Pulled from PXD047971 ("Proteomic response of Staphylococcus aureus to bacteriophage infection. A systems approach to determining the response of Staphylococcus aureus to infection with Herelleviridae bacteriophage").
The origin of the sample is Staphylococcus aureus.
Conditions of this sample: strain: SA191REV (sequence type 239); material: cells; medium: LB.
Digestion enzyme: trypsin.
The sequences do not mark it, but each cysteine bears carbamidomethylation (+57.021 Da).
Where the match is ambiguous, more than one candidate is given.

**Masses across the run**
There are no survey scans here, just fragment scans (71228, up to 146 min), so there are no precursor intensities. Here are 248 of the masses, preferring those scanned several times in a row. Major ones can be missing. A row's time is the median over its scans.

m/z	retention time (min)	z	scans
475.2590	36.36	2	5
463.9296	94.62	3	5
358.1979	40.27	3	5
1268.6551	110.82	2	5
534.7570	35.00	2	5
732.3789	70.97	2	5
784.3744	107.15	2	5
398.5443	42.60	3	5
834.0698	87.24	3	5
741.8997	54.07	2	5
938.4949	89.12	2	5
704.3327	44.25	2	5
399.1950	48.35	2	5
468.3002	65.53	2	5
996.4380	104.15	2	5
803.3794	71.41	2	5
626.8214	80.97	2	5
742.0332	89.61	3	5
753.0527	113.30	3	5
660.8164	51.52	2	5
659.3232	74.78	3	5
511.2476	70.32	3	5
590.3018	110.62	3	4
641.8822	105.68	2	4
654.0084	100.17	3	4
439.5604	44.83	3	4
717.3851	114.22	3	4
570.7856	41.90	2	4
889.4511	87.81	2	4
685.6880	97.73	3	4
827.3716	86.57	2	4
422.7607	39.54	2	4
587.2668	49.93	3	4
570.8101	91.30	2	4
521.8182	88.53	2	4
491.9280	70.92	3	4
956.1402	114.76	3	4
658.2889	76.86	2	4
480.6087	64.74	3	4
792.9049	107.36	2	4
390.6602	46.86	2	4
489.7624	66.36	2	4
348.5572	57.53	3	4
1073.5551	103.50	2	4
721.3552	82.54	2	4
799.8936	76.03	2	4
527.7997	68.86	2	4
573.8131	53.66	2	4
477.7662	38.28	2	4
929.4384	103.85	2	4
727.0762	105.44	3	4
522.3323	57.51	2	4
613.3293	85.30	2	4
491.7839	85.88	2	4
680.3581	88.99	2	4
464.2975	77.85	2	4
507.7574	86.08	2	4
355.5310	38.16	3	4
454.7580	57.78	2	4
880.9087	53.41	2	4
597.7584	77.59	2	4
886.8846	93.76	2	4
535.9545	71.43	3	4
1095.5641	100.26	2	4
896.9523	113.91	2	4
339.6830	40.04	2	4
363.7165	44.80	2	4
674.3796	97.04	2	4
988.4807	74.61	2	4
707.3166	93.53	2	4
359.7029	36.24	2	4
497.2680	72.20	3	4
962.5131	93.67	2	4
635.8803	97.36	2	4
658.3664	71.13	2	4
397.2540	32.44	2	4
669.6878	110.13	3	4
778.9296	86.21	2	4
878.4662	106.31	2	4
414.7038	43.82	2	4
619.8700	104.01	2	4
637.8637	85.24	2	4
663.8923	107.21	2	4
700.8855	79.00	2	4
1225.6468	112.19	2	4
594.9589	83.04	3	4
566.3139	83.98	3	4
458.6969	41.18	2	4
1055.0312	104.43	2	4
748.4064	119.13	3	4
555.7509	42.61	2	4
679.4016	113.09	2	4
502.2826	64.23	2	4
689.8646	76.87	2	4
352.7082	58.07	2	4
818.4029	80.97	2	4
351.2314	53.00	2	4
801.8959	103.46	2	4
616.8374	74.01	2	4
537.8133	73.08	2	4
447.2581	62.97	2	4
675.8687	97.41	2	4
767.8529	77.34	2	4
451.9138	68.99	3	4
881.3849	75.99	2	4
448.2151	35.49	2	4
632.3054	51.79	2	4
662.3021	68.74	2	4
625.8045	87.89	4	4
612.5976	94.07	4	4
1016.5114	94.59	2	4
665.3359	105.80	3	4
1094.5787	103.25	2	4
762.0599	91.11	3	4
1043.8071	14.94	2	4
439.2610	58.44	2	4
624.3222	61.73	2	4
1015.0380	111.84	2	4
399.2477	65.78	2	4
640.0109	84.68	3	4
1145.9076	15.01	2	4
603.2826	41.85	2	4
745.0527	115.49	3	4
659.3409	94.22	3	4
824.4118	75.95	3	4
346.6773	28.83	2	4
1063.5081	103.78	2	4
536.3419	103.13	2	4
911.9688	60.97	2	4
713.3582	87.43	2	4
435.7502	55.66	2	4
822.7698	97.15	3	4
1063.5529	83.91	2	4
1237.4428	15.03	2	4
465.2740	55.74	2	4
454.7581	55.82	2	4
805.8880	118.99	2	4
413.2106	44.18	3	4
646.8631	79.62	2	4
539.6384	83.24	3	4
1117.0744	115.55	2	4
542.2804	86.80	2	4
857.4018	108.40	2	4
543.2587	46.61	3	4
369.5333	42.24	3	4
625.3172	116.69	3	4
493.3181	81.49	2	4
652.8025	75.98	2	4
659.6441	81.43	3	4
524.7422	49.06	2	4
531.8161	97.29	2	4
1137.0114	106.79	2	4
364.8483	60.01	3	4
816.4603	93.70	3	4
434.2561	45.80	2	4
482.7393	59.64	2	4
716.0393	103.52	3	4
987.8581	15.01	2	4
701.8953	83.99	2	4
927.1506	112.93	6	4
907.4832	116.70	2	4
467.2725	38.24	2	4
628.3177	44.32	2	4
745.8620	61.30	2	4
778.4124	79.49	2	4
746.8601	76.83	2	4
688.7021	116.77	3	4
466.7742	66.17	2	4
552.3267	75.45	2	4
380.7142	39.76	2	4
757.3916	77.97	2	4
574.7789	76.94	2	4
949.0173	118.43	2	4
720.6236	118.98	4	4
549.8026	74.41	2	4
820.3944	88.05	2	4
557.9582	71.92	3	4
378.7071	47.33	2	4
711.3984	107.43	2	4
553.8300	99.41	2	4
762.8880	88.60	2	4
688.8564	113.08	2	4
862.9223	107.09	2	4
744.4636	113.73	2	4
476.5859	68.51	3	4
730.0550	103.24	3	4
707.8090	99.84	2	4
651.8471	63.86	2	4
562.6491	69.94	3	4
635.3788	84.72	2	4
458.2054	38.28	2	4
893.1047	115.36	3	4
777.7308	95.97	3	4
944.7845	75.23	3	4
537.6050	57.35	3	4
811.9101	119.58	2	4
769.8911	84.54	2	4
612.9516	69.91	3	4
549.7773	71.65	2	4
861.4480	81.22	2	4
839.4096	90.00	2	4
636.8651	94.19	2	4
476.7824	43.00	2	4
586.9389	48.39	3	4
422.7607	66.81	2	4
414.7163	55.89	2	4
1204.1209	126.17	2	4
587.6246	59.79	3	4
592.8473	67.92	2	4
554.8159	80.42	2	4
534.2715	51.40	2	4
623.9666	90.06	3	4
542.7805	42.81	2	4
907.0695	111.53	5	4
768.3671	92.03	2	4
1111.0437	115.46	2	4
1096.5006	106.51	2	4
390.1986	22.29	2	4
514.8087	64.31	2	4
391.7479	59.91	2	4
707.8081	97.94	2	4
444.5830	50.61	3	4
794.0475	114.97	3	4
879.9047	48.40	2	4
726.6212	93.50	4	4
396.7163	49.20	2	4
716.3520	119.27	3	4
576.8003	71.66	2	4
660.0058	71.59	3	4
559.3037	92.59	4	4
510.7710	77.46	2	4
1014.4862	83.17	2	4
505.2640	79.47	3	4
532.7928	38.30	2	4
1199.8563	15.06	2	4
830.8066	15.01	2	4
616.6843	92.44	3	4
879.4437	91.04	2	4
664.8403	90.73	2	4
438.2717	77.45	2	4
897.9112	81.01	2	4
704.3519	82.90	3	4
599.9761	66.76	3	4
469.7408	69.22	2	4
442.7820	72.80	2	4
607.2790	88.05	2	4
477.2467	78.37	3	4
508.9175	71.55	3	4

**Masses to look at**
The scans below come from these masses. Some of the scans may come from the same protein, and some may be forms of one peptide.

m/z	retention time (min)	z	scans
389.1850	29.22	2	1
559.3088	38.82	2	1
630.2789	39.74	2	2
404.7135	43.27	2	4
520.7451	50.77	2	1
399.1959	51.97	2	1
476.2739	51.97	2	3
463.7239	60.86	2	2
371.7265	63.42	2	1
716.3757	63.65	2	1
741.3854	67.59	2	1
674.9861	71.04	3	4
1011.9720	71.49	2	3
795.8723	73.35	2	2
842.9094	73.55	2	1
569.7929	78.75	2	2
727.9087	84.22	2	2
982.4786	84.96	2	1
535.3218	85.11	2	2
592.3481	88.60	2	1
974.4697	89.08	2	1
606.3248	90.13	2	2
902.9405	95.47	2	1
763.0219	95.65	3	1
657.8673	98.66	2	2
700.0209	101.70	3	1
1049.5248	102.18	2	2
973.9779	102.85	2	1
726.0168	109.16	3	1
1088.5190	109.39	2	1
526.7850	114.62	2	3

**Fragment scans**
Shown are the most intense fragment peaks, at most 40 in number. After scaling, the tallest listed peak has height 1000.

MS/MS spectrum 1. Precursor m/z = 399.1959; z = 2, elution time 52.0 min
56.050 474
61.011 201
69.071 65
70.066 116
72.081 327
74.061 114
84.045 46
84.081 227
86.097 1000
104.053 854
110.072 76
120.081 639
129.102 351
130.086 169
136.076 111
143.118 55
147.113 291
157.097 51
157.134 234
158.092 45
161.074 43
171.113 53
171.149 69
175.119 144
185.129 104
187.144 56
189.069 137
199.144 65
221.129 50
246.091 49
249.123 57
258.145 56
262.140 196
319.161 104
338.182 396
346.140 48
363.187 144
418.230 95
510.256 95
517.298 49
Fragment matches: 104.053 -> immonium M, 120.081 -> immonium F, 129.102 -> y(1)-H2O, 72.081 -> immonium V, 147.113 -> y(1), 84.081 -> immonium K-NH3, 262.140 -> y(2), 130.086 -> y(1)-NH3, 363.187 -> y(3), 189.069 -> b(2), 74.061 -> immonium T, 510.256 -> y(4), 161.074 -> a(2)
Potential peptides:
1) MGVFTDK (99%)
From: VOC family protein (GAY51_00665, A0A6A9GRF0)

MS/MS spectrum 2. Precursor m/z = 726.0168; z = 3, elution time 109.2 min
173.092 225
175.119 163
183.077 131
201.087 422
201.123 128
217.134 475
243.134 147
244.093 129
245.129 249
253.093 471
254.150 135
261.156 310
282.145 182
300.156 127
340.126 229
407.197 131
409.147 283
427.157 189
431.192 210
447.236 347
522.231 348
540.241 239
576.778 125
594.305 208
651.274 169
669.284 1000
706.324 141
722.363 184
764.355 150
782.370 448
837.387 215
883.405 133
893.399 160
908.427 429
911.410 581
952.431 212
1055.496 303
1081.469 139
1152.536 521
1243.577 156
Fragment matches: 669.284 -> b(6), 911.410 -> b(8), 217.134 -> internal-PF-CO, 253.093 -> b(2), 782.370 -> b(7), 908.427 -> y(8), 522.231 -> b(5)-H2O, 447.236 -> y(4), 261.156 -> y(3), 1055.496 -> y(9), 409.147 -> b(4)-H2O, 245.129 -> internal-PF, 540.241 -> b(5), 340.126 -> b(3), 837.387 -> y(7), 431.192 -> internal-PFAD, 594.305 -> y(5), 427.157 -> b(4), 722.363 -> y(6), 651.274 -> b(6)-H2O, 893.399 -> b(8)-H2O, 764.355 -> b(7)-H2O, 243.134 -> internal-IE, 706.324 -> internal-PFADQF, 244.093 -> internal-DQ, 201.123 -> internal-SI, 576.778 -> y(10)++
Potential peptides:
1) DHSSIEIELPFADQFWGGK (99%)
From: VOC family protein (GAY51_00665, A0A6A9GRF0)

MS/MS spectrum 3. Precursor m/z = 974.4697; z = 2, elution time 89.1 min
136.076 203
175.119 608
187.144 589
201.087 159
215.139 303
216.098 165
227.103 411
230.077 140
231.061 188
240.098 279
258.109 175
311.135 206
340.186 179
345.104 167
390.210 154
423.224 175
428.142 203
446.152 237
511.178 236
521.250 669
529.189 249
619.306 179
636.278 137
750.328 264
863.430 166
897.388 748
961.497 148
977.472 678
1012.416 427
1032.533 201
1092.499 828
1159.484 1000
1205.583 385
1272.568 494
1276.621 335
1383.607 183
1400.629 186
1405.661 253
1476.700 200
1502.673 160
Fragment matches: 1092.499 -> y(9), 977.472 -> y(8), 175.119 -> y(1), 187.144 -> a(2), 1205.583 -> y(10), 1276.621 -> y(11), 215.139 -> b(2), 1405.661 -> y(12), 1476.700 -> y(13), 619.306 -> y(5), 863.430 -> y(7)
Potential peptides:
1) TIEQAEALN(+0.98)NIMSELDR (95%)
From: Adenylate kinase (adk, P65201)

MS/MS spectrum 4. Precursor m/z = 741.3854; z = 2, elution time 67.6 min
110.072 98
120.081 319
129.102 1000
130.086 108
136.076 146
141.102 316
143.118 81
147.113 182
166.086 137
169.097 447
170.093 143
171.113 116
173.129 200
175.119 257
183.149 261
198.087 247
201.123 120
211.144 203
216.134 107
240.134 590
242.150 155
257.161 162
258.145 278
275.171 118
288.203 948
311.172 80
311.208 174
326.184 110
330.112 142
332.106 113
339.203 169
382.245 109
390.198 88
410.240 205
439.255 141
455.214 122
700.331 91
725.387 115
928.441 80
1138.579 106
Fragment matches: 129.102 -> y(1)-H2O, 120.081 -> immonium F, 258.145 -> y(2)-NH3, 198.087 -> b(2)-H2O, 147.113 -> y(1), 257.161 -> y(2)-H2O, 136.076 -> immonium Y, 439.255 -> internal-PILD, 275.171 -> y(2), 326.184 -> b(3)-H2O, 130.086 -> y(1)-NH3, 1138.579 -> y(9), 700.331 -> y(5), 390.198 -> y(3), 928.441 -> y(7)
Potential peptides:
1) QSKPILDFYDQK (99%)
From: Adenylate kinase (adk, P65201)

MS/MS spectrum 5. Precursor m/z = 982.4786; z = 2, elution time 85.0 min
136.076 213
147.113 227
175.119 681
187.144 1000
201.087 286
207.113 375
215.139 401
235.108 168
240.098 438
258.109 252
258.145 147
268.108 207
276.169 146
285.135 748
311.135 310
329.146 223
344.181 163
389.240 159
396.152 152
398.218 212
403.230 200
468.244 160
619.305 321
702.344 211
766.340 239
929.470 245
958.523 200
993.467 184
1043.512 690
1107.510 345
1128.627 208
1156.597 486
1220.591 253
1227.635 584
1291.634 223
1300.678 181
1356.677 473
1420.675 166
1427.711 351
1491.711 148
Fragment matches: 187.144 -> a(2), 1043.512 -> y(9)-CH4SO, 175.119 -> y(1), 1227.635 -> y(11)-CH4SO, 1156.597 -> y(10)-CH4SO, 1356.677 -> y(12)-CH4SO, 215.139 -> b(2), 1427.711 -> y(13)-CH4SO, 1107.510 -> y(9), 619.305 -> y(5), 311.135 -> internal-EQA-H2O, 1220.591 -> y(10), 929.470 -> y(8)-CH4SO, 766.340 -> y(6), 1291.634 -> y(11), 329.146 -> internal-EQA, 702.344 -> y(6)-CH4SO, 403.230 -> y(3), 993.467 -> y(8), 1420.675 -> y(12), 344.181 -> b(3), 1491.711 -> y(13)
Potential peptides:
1) TIEQAEALNNIM(+15.99)SELDR with an M+1 precursor (99%)
From: Adenylate kinase (adk, P65201)

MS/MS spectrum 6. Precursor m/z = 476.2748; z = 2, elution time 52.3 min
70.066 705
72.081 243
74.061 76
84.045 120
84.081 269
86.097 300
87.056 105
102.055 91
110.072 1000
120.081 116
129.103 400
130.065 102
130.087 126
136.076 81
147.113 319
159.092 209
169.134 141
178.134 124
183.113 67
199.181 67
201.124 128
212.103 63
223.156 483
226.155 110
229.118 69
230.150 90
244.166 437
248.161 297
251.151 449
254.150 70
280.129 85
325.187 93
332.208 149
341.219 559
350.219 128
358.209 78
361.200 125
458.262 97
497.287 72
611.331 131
Fragment matches: 110.072 -> immonium H, 70.066 -> immonium P, 341.219 -> y(3), 223.156 -> a(2), 251.151 -> b(2), 244.166 -> y(2), 129.103 -> y(1)-H2O, 147.113 -> y(1), 86.097 -> immonium L/I, 84.081 -> immonium K-NH3, 72.081 -> immonium V, 332.208 -> b(3)-H2O, 611.331 -> b(5), 350.219 -> b(3), 130.087 -> y(1)-NH3, 120.081 -> immonium F, 226.155 -> y(2)-H2O, 87.056 -> immonium N, 497.287 -> b(4), 212.103 -> internal-NP
Potential peptides:
1) HLVFNPPK (99%)
From: Adenylate kinase (adk, P65201)

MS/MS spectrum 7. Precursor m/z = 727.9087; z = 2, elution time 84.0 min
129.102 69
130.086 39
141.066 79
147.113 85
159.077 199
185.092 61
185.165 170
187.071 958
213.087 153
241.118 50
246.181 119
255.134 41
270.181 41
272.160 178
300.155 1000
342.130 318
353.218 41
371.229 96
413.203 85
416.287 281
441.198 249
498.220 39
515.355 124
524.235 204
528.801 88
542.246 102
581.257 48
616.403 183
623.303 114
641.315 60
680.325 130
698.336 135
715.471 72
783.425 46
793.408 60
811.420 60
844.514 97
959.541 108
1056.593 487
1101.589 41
Fragment matches: 300.155 -> b(3), 187.071 -> b(2), 1056.593 -> y(10), 342.130 -> internal-PDE, 416.287 -> y(4), 441.198 -> internal-VPDE, 159.077 -> a(2), 616.403 -> y(6), 272.160 -> a(3), 213.087 -> internal-PD, 515.355 -> y(5), 246.181 -> y(2), 959.541 -> y(9), 542.246 -> internal-PDEVT, 844.514 -> y(8), 371.229 -> internal-TVGI, 528.801 -> y(10)++, 147.113 -> y(1), 715.471 -> y(7), 129.102 -> y(1)-H2O, 185.092 -> internal-PD-CO, 641.315 -> internal-PDEVTV, 270.181 -> internal-VGI, 130.086 -> y(1)-NH3
Potential peptides:
1) GELVPDEVTVGIVK (99%)
From: Adenylate kinase (adk, P65201)

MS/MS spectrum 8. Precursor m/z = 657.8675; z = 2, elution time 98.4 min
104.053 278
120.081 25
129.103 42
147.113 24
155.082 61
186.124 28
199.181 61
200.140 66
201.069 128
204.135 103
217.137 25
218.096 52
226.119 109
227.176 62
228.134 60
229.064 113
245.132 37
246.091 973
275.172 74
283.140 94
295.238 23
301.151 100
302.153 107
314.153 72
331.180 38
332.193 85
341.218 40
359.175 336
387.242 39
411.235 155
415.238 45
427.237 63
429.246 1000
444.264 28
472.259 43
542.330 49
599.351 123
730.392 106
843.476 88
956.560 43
Fragment matches: 429.246 -> y(5), 246.091 -> b(2), 359.175 -> b(3), 104.053 -> immonium M, 599.351 -> y(7), 229.064 -> b(2)-NH3, 226.119 -> internal-PGA, 302.153 -> internal-LMG, 730.392 -> y(8), 204.135 -> y(2), 283.140 -> internal-PGAG, 843.476 -> y(9), 332.193 -> y(4), 275.172 -> y(3), 200.140 -> internal-NI-CO, 227.176 -> internal-II, 199.181 -> internal-II-CO, 155.082 -> internal-PG, 228.134 -> internal-NI, 218.096 -> a(2), 542.330 -> y(6), 415.238 -> internal-ILMG, 956.560 -> y(10), 472.259 -> b(4), 129.103 -> y(1)-H2O, 341.218 -> internal-NII, 331.180 -> a(3), 245.132 -> internal-LM, 444.264 -> a(4), 186.124 -> y(2)-H2O, 217.137 -> internal-LM-CO, 147.113 -> y(1)
Potential peptides:
1) MNIILMGLPGAGK (99%)
From: Adenylate kinase (adk, P65201)

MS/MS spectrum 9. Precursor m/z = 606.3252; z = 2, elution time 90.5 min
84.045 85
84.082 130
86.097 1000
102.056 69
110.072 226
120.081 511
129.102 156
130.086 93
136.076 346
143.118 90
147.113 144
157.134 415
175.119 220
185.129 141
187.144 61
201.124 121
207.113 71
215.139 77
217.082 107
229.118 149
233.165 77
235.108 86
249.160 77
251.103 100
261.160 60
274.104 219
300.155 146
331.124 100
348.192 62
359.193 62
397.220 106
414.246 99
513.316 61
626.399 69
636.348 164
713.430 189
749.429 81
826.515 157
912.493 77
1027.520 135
Fragment matches: 86.097 -> immonium L/I, 120.081 -> immonium F, 157.134 -> a(2), 136.076 -> immonium Y, 175.119 -> y(1), 636.348 -> y(5), 229.118 -> internal-ID, 300.155 -> b(3), 185.129 -> b(2), 1027.520 -> y(8), 201.124 -> internal-ID-CO, 235.108 -> internal-SF, 749.429 -> y(6), 912.493 -> y(7), 207.113 -> internal-SF-CO
Potential peptides:
1) AIDYILNSFR (99%)
From: Membrane protein (CV021_05790, A0A0D1JYJ4)

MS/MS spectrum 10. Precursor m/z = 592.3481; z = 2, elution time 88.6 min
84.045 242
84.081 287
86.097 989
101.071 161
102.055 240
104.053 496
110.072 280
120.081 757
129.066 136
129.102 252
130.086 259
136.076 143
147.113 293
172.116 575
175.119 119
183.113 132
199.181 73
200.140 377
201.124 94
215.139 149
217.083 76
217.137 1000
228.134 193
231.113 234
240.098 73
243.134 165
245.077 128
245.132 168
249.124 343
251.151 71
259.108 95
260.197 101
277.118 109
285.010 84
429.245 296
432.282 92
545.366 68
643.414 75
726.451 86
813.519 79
Compared with scan 8, the neutral mass is about 131.04 Da lighter. Shared peaks include scan 8's y(1) and y(5). Shifted by that mass: scan 8's b(3) to 228.134 (b(2) here).
Fragment matches: 86.097 -> immonium L/I, 104.053 -> immonium M, 200.140 -> a(2), 429.245 -> y(5), 147.113 -> y(1), 84.081 -> immonium K-NH3, 130.086 -> y(1)-NH3, 129.102 -> y(1)-H2O, 228.134 -> b(2)
Potential peptides:
1) NIILMGLPGAGK (90%)
From: Adenylate kinase (adk, P65201)

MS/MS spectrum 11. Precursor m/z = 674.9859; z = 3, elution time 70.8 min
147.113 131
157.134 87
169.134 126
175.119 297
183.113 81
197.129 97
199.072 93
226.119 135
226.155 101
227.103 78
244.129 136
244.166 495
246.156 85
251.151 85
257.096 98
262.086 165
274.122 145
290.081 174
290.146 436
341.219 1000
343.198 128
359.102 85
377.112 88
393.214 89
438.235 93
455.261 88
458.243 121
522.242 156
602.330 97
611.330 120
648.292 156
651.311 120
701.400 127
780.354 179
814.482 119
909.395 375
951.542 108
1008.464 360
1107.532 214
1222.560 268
Against scan 6, this peptide measures about 1071.40 Da heavier. The peaks in common include scan 6's y(1), y(2) and y(3).
Fragment matches: 341.219 -> y(3), 244.166 -> y(2), 274.122 -> b(2), 147.113 -> y(1), 701.400 -> y(6), 458.243 -> internal-VFNP, 814.482 -> y(7), 951.542 -> y(8), 226.155 -> y(2)-H2O, 602.330 -> y(5), 438.235 -> y(4)-NH3, 455.261 -> y(4), 377.112 -> internal-CES, 359.102 -> internal-CES-H2O
Potential peptides:
1) ICESCGTTYHLVFNPPK (99%)
From: Adenylate kinase (adk, P65201)
Probably co-isolated: KDVVEEVFDDR (2+, m/z 675.83): 175.119 -> y(1), 244.129 -> b(2), 290.146 -> y(2), 343.198 -> b(3), 651.311 -> y(5), 780.354 -> y(6), 909.395 -> y(7), 1008.464 -> y(8), 1107.532 -> y(9), 1222.560 -> y(10)

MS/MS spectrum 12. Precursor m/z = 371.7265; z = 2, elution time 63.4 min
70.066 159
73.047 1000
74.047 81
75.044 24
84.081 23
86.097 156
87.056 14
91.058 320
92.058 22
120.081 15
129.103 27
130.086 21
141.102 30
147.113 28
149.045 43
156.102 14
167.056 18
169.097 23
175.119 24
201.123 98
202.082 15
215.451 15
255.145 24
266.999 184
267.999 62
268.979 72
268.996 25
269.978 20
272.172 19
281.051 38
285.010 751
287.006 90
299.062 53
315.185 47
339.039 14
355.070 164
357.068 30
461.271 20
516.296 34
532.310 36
Fragment matches: nothing assigned
Potential peptides: unassigned

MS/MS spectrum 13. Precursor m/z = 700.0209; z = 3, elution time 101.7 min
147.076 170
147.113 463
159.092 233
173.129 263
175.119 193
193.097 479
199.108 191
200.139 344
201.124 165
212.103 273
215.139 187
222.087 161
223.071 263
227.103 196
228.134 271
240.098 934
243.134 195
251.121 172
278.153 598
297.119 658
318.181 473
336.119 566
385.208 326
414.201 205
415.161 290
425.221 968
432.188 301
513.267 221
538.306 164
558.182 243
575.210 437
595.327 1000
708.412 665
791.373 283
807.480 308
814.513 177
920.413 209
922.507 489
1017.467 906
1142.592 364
Fragment matches: 1017.467 -> y(8), 200.139 -> a(2), 791.373 -> y(6), 228.134 -> b(2), 513.267 -> b(5), 920.413 -> y(7), 414.201 -> b(4), 175.119 -> y(1)
Potential peptides:
1) NIDAVINIEVPEEELMNR (90%)
From: Adenylate kinase (adk, P65201)
Probably co-isolated: EQGYDVIGIFMK (2+, m/z 700.35): 147.113 -> y(1), 278.153 -> y(2), 425.221 -> y(3), 538.306 -> y(4), 595.327 -> y(5), 708.412 -> y(6), 807.480 -> y(7), 922.507 -> y(8), 1142.592 -> y(10)

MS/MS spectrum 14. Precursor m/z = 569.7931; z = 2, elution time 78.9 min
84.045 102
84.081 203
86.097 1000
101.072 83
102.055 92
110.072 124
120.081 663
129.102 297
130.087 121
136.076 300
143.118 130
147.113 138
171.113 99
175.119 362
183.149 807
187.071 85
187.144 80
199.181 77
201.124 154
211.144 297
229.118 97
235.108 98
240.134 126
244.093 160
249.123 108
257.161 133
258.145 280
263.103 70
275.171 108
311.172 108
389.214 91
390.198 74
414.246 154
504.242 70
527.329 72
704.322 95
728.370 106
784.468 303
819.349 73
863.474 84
Relative to scan 4, this peptide measures about 343.18 Da lighter. Recurring here: that scan's y(1), y(2) and y(3).
Fragment matches: 86.097 -> immonium L/I, 183.149 -> a(2), 120.081 -> immonium F, 136.076 -> immonium Y, 129.102 -> y(1)-H2O, 211.144 -> b(2), 258.145 -> y(2)-NH3, 84.081 -> immonium K-NH3, 244.093 -> internal-DQ, 201.124 -> internal-LD-CO, 147.113 -> y(1), 257.161 -> y(2)-H2O, 130.087 -> y(1)-NH3, 275.171 -> y(2), 84.045 -> immonium Q-NH3, 235.108 -> internal-DF-CO, 229.118 -> internal-LD, 101.072 -> immonium Q, 390.198 -> y(3), 263.103 -> internal-DF
Potential peptides:
1) PILDFYDQK (98%)
From: Adenylate kinase (adk, P65201)

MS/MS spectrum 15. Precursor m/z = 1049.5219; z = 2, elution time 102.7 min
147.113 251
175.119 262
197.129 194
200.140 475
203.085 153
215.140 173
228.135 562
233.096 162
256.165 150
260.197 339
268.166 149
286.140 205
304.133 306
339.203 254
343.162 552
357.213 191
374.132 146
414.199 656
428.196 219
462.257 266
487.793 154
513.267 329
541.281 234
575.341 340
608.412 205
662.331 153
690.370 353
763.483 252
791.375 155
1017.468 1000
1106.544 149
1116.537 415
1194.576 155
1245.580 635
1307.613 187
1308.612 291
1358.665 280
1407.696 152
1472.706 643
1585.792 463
Same neutral mass as scan 13, in a different charge state. Recurring here: scan 13's b(2), b(4), b(5), y(1), y(6) and y(8).
Fragment matches: 1017.468 -> y(8), 414.199 -> b(4), 1472.706 -> y(12), 1245.580 -> y(10), 228.135 -> b(2), 343.162 -> b(3), 200.140 -> a(2), 1585.792 -> y(13), 1116.537 -> y(9), 513.267 -> b(5), 1358.665 -> y(11), 175.119 -> y(1), 286.140 -> internal-DAV, 197.129 -> internal-VP, 791.375 -> y(6), 662.331 -> y(5)
Potential peptides:
1) NIDAVINIEVPEEELMNR (90%)
From: Adenylate kinase (adk, P65201)
Probably co-isolated: AALTMAMVNSGDMIDLSDIK (2+, m/z 1048.51): 147.113 -> y(1), 256.165 -> b(3), 260.197 -> y(2), 357.213 -> b(4), 462.257 -> y(4), 575.341 -> y(5), 690.370 -> y(6), 1106.544 -> y(10), 1307.613 -> y(12)

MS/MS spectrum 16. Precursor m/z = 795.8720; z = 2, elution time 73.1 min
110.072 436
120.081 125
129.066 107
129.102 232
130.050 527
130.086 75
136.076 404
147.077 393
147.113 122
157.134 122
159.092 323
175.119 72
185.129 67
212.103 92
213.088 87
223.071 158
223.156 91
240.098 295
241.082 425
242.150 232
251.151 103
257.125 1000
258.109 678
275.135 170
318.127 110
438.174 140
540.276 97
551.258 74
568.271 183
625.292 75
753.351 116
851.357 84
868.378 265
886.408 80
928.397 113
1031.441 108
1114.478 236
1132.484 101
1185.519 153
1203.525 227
Fragment matches: 257.125 -> y(2)-H2O, 258.109 -> y(2)-NH3, 130.050 -> y(1)-NH3, 110.072 -> immonium H, 136.076 -> immonium Y, 147.077 -> y(1), 159.092 -> immonium W, 868.378 -> b(7), 1114.478 -> b(9)-H2O, 242.150 -> internal-IQ, 1203.525 -> b(10), 568.271 -> b(4), 275.135 -> y(2), 1185.519 -> b(10)-H2O, 438.174 -> internal-HGQD, 157.134 -> internal-AI-CO, 753.351 -> b(6), 318.127 -> b(2), 1031.441 -> b(8), 129.066 -> y(1)-H2O, 251.151 -> internal-LH, 1132.484 -> b(9), 540.276 -> a(4), 223.156 -> internal-LH-CO, 851.357 -> b(7)-NH3, 625.292 -> b(5), 185.129 -> internal-AI
Potential peptides:
1) WMLHGQDYTAIQQ (99%)
From: VOC family protein (GAY51_00665, A0A6A9GRF0)

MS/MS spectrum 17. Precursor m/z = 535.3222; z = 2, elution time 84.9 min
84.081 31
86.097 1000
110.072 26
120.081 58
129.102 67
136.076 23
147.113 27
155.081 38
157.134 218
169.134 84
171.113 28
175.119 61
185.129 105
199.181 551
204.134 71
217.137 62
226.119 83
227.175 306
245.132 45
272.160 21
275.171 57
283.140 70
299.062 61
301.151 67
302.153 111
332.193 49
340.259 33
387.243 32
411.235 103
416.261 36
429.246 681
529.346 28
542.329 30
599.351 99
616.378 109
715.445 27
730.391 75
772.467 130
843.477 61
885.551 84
Against scan 8, this peptide measures about 245.09 Da lighter. Shared peaks include that scan's y(2), y(3), y(4), y(5), y(6), y(7), y(8) and y(9). Shifted by that mass: that scan's b(4) to 227.175 (b(2) here).
Fragment matches: 86.097 -> immonium L/I, 429.246 -> y(5), 199.181 -> a(2), 227.175 -> b(2), 302.153 -> internal-LMG, 599.351 -> y(7), 226.119 -> internal-PGA, 730.391 -> y(8), 204.134 -> y(2), 283.140 -> internal-PGAG, 129.102 -> y(1)-H2O, 217.137 -> internal-LM-CO, 843.477 -> y(9), 275.171 -> y(3), 332.193 -> y(4), 245.132 -> internal-LM, 155.081 -> internal-PG, 340.259 -> b(3), 84.081 -> immonium K-NH3, 542.329 -> y(6), 171.113 -> internal-GL, 147.113 -> y(1)
Potential peptides:
1) IILMGLPGAGK (90%)
From: Adenylate kinase (adk, P65201)

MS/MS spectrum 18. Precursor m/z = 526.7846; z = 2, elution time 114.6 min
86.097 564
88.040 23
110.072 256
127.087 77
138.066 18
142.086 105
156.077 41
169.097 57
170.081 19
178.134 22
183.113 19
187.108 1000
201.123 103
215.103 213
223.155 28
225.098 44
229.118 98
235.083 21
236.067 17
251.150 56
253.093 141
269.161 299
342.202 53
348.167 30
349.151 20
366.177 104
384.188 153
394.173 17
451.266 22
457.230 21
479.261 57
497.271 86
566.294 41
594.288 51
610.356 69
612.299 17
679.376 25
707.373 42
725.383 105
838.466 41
Fragment matches: 187.108 -> a(2), 86.097 -> immonium L/I, 269.161 -> y(2), 110.072 -> immonium H, 215.103 -> b(2), 384.188 -> y(3), 253.093 -> internal-DH, 725.383 -> y(6), 366.177 -> y(3)-H2O, 201.123 -> internal-ID-CO, 229.118 -> internal-ID, 497.271 -> y(4), 610.356 -> y(5), 479.261 -> y(4)-H2O, 251.150 -> y(2)-H2O, 342.202 -> internal-IDI, 225.098 -> internal-DH-CO, 707.373 -> y(6)-H2O, 838.466 -> y(7), 88.040 -> a(1), 457.230 -> internal-DILD
Potential peptides:
1) DVIDILDHL (99%)
From: Adenylate kinase (adk, P65201)

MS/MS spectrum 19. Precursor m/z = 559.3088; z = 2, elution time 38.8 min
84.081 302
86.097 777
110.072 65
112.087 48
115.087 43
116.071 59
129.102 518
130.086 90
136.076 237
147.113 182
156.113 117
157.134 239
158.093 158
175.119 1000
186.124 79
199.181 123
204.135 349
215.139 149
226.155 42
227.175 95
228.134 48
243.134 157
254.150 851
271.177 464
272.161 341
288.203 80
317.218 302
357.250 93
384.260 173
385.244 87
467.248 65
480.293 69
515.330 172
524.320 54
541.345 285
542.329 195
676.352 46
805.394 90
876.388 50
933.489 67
Fragment matches: 86.097 -> immonium L/I, 129.102 -> y(1)-H2O, 204.135 -> y(2), 317.218 -> y(3), 84.081 -> immonium K-NH3, 157.134 -> a(2), 147.113 -> y(1), 130.086 -> y(1)-NH3, 805.394 -> y(7), 186.124 -> y(2)-H2O, 933.489 -> y(8), 467.248 -> y(8)++, 676.352 -> y(6)
Potential peptides:
1) AIKEETELGK (99%)
From: Adenylate kinase (adk, P65201)

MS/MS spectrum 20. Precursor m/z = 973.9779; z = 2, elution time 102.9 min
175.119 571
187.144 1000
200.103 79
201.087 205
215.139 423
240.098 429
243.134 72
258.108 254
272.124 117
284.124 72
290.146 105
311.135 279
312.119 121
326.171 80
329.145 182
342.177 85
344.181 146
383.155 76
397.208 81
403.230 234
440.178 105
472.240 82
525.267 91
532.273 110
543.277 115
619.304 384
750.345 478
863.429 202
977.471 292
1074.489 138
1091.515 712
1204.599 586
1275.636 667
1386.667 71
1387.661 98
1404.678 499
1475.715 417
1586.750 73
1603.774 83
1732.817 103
Against scan 3, the neutral mass is about 0.98 Da lighter. The peaks in common include scan 3's b(2), y(1), y(5), y(7) and y(8). Moved by the same mass: scan 3's y(9) to 1091.515, y(10) to 1204.599, y(11) to 1275.636, y(12) to 1404.678, y(13) to 1475.715.
Fragment matches: 187.144 -> a(2), 1091.515 -> y(9), 1275.636 -> y(11), 1204.599 -> y(10), 175.119 -> y(1), 1404.678 -> y(12), 750.345 -> y(6), 240.098 -> internal-EQ-H2O, 215.139 -> b(2), 1475.715 -> y(13), 619.304 -> y(5), 977.471 -> y(8), 311.135 -> internal-EQA-H2O, 258.108 -> internal-EQ, 403.230 -> y(3), 201.087 -> internal-AE, 863.429 -> y(7), 329.145 -> internal-EQA, 344.181 -> b(3), 1074.489 -> y(9)-NH3, 272.124 -> internal-AEA, 543.277 -> b(5), 532.273 -> y(4), 290.146 -> y(2), 1732.817 -> y(15), 1387.661 -> y(12)-NH3, 525.267 -> b(5)-H2O, 342.177 -> internal-LNN, 1603.774 -> y(14), 472.240 -> b(4), 326.171 -> b(3)-H2O, 200.103 -> internal-QA, 1586.750 -> y(14)-NH3, 243.134 -> internal-IE, 1386.667 -> y(12)-H2O
Potential peptides:
1) TIEQAEALNNIMSELDR (99%)
From: Adenylate kinase (adk, P65201)

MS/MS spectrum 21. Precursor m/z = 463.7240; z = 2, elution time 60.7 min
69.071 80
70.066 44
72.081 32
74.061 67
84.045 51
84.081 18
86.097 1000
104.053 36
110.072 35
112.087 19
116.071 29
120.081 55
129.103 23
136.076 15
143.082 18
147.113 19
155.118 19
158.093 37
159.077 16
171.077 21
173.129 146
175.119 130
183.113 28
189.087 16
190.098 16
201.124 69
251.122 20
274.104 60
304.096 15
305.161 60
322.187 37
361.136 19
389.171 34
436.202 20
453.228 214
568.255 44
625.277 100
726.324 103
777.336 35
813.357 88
Fragment matches: 86.097 -> immonium L/I, 453.228 -> y(3), 173.129 -> a(2), 175.119 -> y(1), 726.324 -> y(6), 625.277 -> y(5), 813.357 -> y(7), 201.124 -> b(2), 74.061 -> immonium T, 305.161 -> y(2)-NH3, 274.104 -> internal-TGD, 120.081 -> immonium F, 568.255 -> y(4), 322.187 -> y(2), 158.093 -> y(1)-NH3, 104.053 -> immonium M, 183.113 -> b(2)-H2O, 171.077 -> internal-ST-H2O, 436.202 -> y(3)-NH3, 361.136 -> internal-STGD, 112.087 -> immonium R-NH3, 189.087 -> internal-ST, 159.077 -> internal-TG, 304.096 -> internal-GDM
Potential peptides:
1) ISTGDMFR (99%)
From: Adenylate kinase (adk, P65201)

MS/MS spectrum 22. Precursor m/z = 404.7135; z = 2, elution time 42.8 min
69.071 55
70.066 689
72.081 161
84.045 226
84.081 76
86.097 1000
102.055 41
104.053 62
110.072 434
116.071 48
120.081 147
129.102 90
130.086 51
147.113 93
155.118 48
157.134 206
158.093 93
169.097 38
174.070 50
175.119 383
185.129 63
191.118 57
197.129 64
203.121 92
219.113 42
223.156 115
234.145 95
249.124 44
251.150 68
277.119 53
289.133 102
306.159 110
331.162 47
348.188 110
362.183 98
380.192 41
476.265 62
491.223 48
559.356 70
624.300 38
Fragment matches: 86.097 -> immonium L/I, 84.045 -> immonium E-H2O, 157.134 -> a(2), 120.081 -> immonium F, 348.188 -> y(3), 234.145 -> y(2), 147.113 -> y(1), 129.102 -> y(1)-H2O, 84.081 -> immonium K-NH3, 185.129 -> b(2), 130.086 -> y(1)-NH3, 331.162 -> y(3)-NH3, 102.055 -> immonium E, 624.300 -> y(5)
Potential peptides:
1) IAFENSK (35%)
From: VOC family protein (GAY51_00665, A0A6A9GRF0), if the peptide is right

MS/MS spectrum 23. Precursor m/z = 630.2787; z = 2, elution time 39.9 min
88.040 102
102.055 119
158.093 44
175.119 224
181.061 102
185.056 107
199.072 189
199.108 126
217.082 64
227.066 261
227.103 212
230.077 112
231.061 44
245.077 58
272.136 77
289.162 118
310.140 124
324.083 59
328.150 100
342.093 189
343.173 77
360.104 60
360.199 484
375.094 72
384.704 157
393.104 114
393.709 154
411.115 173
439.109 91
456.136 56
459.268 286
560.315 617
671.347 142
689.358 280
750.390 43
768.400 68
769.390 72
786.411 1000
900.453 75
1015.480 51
Fragment matches: 786.411 -> y(7), 560.315 -> y(5), 360.199 -> y(3), 459.268 -> y(4), 689.358 -> y(6), 227.066 -> b(2)-H2O, 175.119 -> y(1), 227.103 -> internal-PE, 342.093 -> b(3)-H2O, 384.704 -> y(7)-H2O++, 393.709 -> y(7)++, 671.347 -> y(6)-H2O, 199.108 -> internal-PE-CO, 310.140 -> internal-PET-H2O, 102.055 -> a(1), 289.162 -> y(2), 230.077 -> internal-DN, 88.040 -> immonium D, 328.150 -> internal-PET, 343.173 -> y(3)-NH3, 272.136 -> y(2)-NH3, 900.453 -> y(8), 769.390 -> y(7)-NH3, 768.400 -> y(7)-H2O, 217.082 -> a(2), 360.104 -> b(3), 245.077 -> b(2), 456.136 -> b(4)-H2O, 1015.480 -> y(9), 231.061 -> internal-DD, 158.093 -> y(1)-NH3
Potential peptides:
1) EDDNPETVANR (99%)
From: Adenylate kinase (adk, P65201)

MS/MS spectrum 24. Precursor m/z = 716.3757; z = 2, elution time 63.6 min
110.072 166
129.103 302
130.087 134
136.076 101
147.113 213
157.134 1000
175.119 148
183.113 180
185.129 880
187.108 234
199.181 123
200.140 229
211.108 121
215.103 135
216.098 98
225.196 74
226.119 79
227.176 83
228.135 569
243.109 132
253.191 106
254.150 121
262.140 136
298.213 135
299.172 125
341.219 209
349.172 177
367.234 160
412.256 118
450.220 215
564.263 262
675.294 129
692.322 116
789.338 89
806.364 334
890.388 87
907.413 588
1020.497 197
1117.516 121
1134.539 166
Fragment matches: 157.134 -> a(2), 185.129 -> b(2), 907.413 -> y(8), 228.135 -> internal-LN, 806.364 -> y(7), 129.103 -> y(1)-H2O, 564.263 -> y(5), 200.140 -> internal-LN-CO, 450.220 -> y(4), 147.113 -> y(1), 341.219 -> internal-LLN, 1020.497 -> y(9), 349.172 -> y(3), 1134.539 -> y(10), 262.140 -> y(2), 298.213 -> b(3), 130.087 -> y(1)-NH3, 243.109 -> internal-NQ, 675.294 -> y(6)-NH3, 199.181 -> internal-LL-CO, 1117.516 -> y(10)-NH3, 412.256 -> b(4), 692.322 -> y(6), 216.098 -> internal-TN, 789.338 -> y(7)-NH3, 890.388 -> y(8)-NH3, 227.176 -> internal-LL
Potential peptides:
1) ALLNLTNQNTSDK (99%)
From: Membrane protein (CV021_05790, A0A0D1JYJ4)

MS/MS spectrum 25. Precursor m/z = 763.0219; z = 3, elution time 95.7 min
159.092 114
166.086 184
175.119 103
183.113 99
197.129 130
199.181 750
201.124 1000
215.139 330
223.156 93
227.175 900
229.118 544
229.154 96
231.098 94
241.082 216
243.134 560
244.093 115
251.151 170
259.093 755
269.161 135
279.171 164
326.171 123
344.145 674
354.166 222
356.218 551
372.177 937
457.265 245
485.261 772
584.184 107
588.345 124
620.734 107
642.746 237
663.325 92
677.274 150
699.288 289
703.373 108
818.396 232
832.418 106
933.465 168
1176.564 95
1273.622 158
Fragment matches: 201.124 -> a(2), 344.145 -> b(3), 356.218 -> internal-LLE, 229.118 -> b(2), 818.396 -> y(6), 251.151 -> y(2)-H2O, 269.161 -> y(2), 159.092 -> immonium W, 663.325 -> internal-PEWHL
Potential peptides:
1) DLDLLENEFNEHPEWHLH (60%)
From: N5-carboxyaminoimidazole ribonucleotide synthase (purK, Q99V32), if the peptide is right

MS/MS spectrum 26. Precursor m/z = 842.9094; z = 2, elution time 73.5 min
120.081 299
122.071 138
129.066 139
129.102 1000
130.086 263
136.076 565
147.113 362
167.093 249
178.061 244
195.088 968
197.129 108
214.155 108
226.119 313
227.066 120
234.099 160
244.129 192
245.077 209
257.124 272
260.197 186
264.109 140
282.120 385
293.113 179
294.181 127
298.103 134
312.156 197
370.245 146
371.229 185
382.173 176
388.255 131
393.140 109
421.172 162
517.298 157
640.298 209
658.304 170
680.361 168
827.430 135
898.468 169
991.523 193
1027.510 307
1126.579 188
Fragment matches: 129.102 -> y(1)-H2O, 136.076 -> immonium Y, 147.113 -> y(1), 1027.510 -> y(8), 120.081 -> immonium F, 130.086 -> y(1)-NH3, 640.298 -> b(6)-H2O, 245.077 -> b(2), 244.129 -> internal-DK, 1126.579 -> y(9), 260.197 -> y(2), 371.229 -> y(3)-NH3, 293.113 -> internal-YE, 382.173 -> internal-AFY, 658.304 -> b(6), 898.468 -> y(7), 680.361 -> y(5), 421.172 -> internal-YEQ, 517.298 -> y(4), 370.245 -> y(3)-H2O, 827.430 -> y(6), 298.103 -> b(3)-H2O, 388.255 -> y(3), 227.066 -> b(2)-H2O
Potential peptides:
1) EDADKVEAFYEQIK (99%)
From: VOC family protein (GAY51_00665, A0A6A9GRF0)

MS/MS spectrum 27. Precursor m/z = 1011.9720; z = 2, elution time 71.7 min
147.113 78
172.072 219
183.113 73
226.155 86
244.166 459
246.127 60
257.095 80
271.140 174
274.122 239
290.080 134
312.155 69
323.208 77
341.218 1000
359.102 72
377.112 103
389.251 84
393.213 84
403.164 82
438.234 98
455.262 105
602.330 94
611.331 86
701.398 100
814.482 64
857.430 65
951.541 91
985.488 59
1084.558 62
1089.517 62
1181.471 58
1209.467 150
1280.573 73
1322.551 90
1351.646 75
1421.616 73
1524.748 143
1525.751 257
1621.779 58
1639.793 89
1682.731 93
The same neutral mass as scan 11, at another charge. Shared peaks include scan 11's y(1), y(2), y(3), y(4), y(5), y(6), y(7) and y(8).
Fragment matches: 341.218 -> y(3), 244.166 -> y(2), 274.122 -> b(2), 1209.467 -> b(10), 290.080 -> internal-CE, 455.262 -> y(4), 377.112 -> internal-CES, 701.398 -> y(6), 438.234 -> y(4)-NH3, 602.330 -> y(5), 1682.731 -> b(14), 951.541 -> y(8), 1322.551 -> b(11), 226.155 -> y(2)-H2O, 403.164 -> b(3), 147.113 -> y(1), 323.208 -> y(3)-H2O, 1421.616 -> b(12), 359.102 -> internal-CES-H2O, 814.482 -> y(7), 246.127 -> a(2), 1181.471 -> a(10)
Potential peptides:
1) ICESCGTTYHLVFNPPK (99%)
From: Adenylate kinase (adk, P65201)

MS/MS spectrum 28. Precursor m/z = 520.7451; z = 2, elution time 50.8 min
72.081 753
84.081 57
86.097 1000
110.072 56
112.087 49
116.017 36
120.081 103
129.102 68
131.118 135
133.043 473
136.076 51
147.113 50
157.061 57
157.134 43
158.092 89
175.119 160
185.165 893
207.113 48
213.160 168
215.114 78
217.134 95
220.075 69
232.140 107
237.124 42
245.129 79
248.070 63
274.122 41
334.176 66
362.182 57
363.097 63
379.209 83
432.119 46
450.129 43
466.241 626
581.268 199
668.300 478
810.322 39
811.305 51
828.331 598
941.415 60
Fragment matches: 86.097 -> immonium L/I, 185.165 -> a(2), 72.081 -> immonium V, 466.241 -> y(4), 828.331 -> y(7), 668.300 -> y(6), 133.043 -> immonium C(cam), 581.268 -> y(5), 213.160 -> b(2), 175.119 -> y(1), 232.140 -> y(2), 120.081 -> immonium F, 158.092 -> y(1)-NH3, 379.209 -> y(3), 215.114 -> y(2)-NH3, 220.075 -> internal-CS-CO, 248.070 -> internal-CS, 363.097 -> internal-CSD, 941.415 -> y(8), 362.182 -> y(3)-NH3, 811.305 -> y(7)-NH3, 112.087 -> immonium R-NH3, 450.129 -> internal-CSDS, 274.122 -> internal-LC, 810.322 -> y(7)-H2O
Potential peptides:
1) VLCSDSFGR (99%)
From: VOC family protein (GAY51_00665, A0A6A9GRF0)

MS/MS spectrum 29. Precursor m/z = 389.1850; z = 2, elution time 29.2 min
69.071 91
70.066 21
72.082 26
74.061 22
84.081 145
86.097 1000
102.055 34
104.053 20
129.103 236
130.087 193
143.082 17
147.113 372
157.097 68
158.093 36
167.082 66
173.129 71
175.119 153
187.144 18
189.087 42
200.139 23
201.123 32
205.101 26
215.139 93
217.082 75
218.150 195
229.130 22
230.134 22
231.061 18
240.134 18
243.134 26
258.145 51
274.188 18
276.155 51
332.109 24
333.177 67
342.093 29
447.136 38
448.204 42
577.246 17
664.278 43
Fragment matches: 86.097 -> immonium L/I, 147.113 -> y(1), 129.103 -> y(1)-H2O, 218.150 -> y(2), 130.087 -> y(1)-NH3, 84.081 -> immonium K-NH3, 217.082 -> internal-SE, 173.129 -> a(2), 333.177 -> y(3), 664.278 -> y(6), 448.204 -> y(4), 189.087 -> internal-SE-CO, 447.136 -> internal-SEDD, 102.055 -> immonium E, 201.123 -> b(2), 332.109 -> internal-SED, 200.139 -> y(2)-H2O, 231.061 -> internal-DD, 577.246 -> y(5)
Potential peptides:
1) ISEDDAK (99%)
From: Adenylate kinase (adk, P65201)

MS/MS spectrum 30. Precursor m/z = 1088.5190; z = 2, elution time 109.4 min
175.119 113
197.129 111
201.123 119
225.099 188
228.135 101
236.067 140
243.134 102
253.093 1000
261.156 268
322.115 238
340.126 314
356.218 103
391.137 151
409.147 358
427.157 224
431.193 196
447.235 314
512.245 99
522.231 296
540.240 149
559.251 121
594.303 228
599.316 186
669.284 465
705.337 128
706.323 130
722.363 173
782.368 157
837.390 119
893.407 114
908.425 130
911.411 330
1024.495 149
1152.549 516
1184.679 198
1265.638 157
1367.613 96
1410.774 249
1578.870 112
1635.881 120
The same neutral mass as scan 2, at another charge and at about the same time. The peaks in common include scan 2's b(7), b(8), y(3), y(4), y(5), y(6), y(7) and y(8).
Fragment matches: 253.093 -> b(2), 1152.549 -> y(10), 669.284 -> b(6), 409.147 -> b(4)-H2O, 911.411 -> b(8), 447.235 -> y(4), 340.126 -> b(3), 522.231 -> b(5)-H2O, 261.156 -> y(3), 322.115 -> b(3)-H2O, 594.303 -> y(5), 427.157 -> b(4), 431.193 -> internal-PFAD, 225.099 -> a(2), 722.363 -> y(6), 1265.638 -> y(11), 782.368 -> b(7), 540.240 -> b(5), 1024.495 -> b(9), 908.425 -> y(8), 706.323 -> internal-PFADQF, 705.337 -> y(6)-NH3, 559.251 -> internal-PFADQ, 837.390 -> y(7), 201.123 -> internal-SI, 893.407 -> b(8)-H2O, 356.218 -> internal-IEI, 243.134 -> internal-IE, 512.245 -> a(5)
Potential peptides:
1) DHSSIEIELPFADQFWGGK (99%)
From: VOC family protein (GAY51_00665, A0A6A9GRF0)

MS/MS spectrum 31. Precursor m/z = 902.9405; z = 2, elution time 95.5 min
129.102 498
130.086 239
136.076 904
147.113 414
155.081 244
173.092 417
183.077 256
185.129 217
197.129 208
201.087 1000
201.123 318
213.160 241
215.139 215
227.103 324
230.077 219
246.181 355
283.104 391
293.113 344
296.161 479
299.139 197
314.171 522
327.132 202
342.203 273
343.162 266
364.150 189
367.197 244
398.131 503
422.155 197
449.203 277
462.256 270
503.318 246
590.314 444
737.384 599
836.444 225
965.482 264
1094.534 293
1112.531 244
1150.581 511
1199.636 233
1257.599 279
Fragment matches: 201.087 -> b(2), 136.076 -> immonium Y, 737.384 -> y(7), 314.171 -> b(3), 129.102 -> y(1)-H2O, 296.161 -> b(3)-H2O, 590.314 -> y(6), 173.092 -> a(2), 147.113 -> y(1), 246.181 -> y(2), 293.113 -> internal-YE, 1094.534 -> y(10), 1257.599 -> y(11), 462.256 -> y(4), 183.077 -> b(2)-H2O, 367.197 -> b(4)-H2O, 130.086 -> y(1)-NH3, 836.444 -> y(8), 185.129 -> internal-AL, 327.132 -> internal-YY, 299.139 -> internal-YY-CO, 422.155 -> internal-YEE
Potential peptides:
1) EALAYYEEVFGATDVK (45%)
2) EAIAYYEEVFGATDVK (45%)
The sequence fits with Ile and with Leu.
From: VOC family protein (GAY51_00665, A0A6A9GRF0)

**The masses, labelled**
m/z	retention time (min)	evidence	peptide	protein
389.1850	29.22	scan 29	ISEDDAK	adk
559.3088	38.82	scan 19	AIKEETELGK	adk
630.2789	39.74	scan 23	EDDNPETVANR	adk
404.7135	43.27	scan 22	IAFENSK (only a guess)	VOC family protein (A0A6A9GRF0), if the peptide is right
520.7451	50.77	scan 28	VLCSDSFGR	VOC family protein (A0A6A9GRF0)
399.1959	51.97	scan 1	MGVFTDK	VOC family protein (A0A6A9GRF0)
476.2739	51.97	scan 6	HLVFNPPK	adk
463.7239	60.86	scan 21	ISTGDMFR	adk
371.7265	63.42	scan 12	unlabelled	-
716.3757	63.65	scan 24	ALLNLTNQNTSDK	Membrane protein (A0A0D1JYJ4)
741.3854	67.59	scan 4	QSKPILDFYDQK	adk
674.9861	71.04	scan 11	ICESCGTTYHLVFNPPK	adk
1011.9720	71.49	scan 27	ICESCGTTYHLVFNPPK	adk
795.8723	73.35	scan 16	WMLHGQDYTAIQQ	VOC family protein (A0A6A9GRF0)
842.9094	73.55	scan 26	EDADKVEAFYEQIK	VOC family protein (A0A6A9GRF0)
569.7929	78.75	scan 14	PILDFYDQK	adk
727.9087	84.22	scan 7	GELVPDEVTVGIVK	adk
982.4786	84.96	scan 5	TIEQAEALNNIM(+15.99)SELDR with an M+1 precursor	adk
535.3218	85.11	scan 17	IILMGLPGAGK	adk
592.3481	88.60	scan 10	NIILMGLPGAGK	adk
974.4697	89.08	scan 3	TIEQAEALN(+0.98)NIMSELDR	adk
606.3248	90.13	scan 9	AIDYILNSFR	Membrane protein (A0A0D1JYJ4)
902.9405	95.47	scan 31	EALAYYEEVFGATDVK (I or L uncertain)	VOC family protein (A0A6A9GRF0)
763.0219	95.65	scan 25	DLDLLENEFNEHPEWHLH (uncertain)	purK, if the peptide is right
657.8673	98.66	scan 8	MNIILMGLPGAGK	adk
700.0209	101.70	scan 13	NIDAVINIEVPEEELMNR	adk
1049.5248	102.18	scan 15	NIDAVINIEVPEEELMNR	adk
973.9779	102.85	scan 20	TIEQAEALNNIMSELDR	adk
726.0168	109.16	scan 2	DHSSIEIELPFADQFWGGK	VOC family protein (A0A6A9GRF0)
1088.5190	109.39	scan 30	DHSSIEIELPFADQFWGGK	VOC family protein (A0A6A9GRF0)
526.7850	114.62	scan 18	DVIDILDHL	adk

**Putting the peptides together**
- Scans 1, 2, 16, 26, 28, 30 and 31: 6 peptides of VOC family protein (GAY51_00665, A0A6A9GRF0). These scans cover residues 15-30, 65-73, 93-132 and 137-149 of its 149 residues. Scan 22 may belong here too.
- Scans 3, 4, 5, 6, 7, 8, 10, 11, 13, 14, 15, 17, 18, 19, 20, 21, 23, 27 and 29: 15 peptides of Adenylate kinase (adk, P65201). These scans cover residues 1-13, 29-36, 38-47, 56-69, 72-78, 89-123, 129-145, 161-171, 178-189 and 207-215 of its 215 residues.
- Scans 9 and 24: 2 peptides of Membrane protein (CV021_05790, A0A0D1JYJ4). These scans cover residues 41-63 of its 152 residues.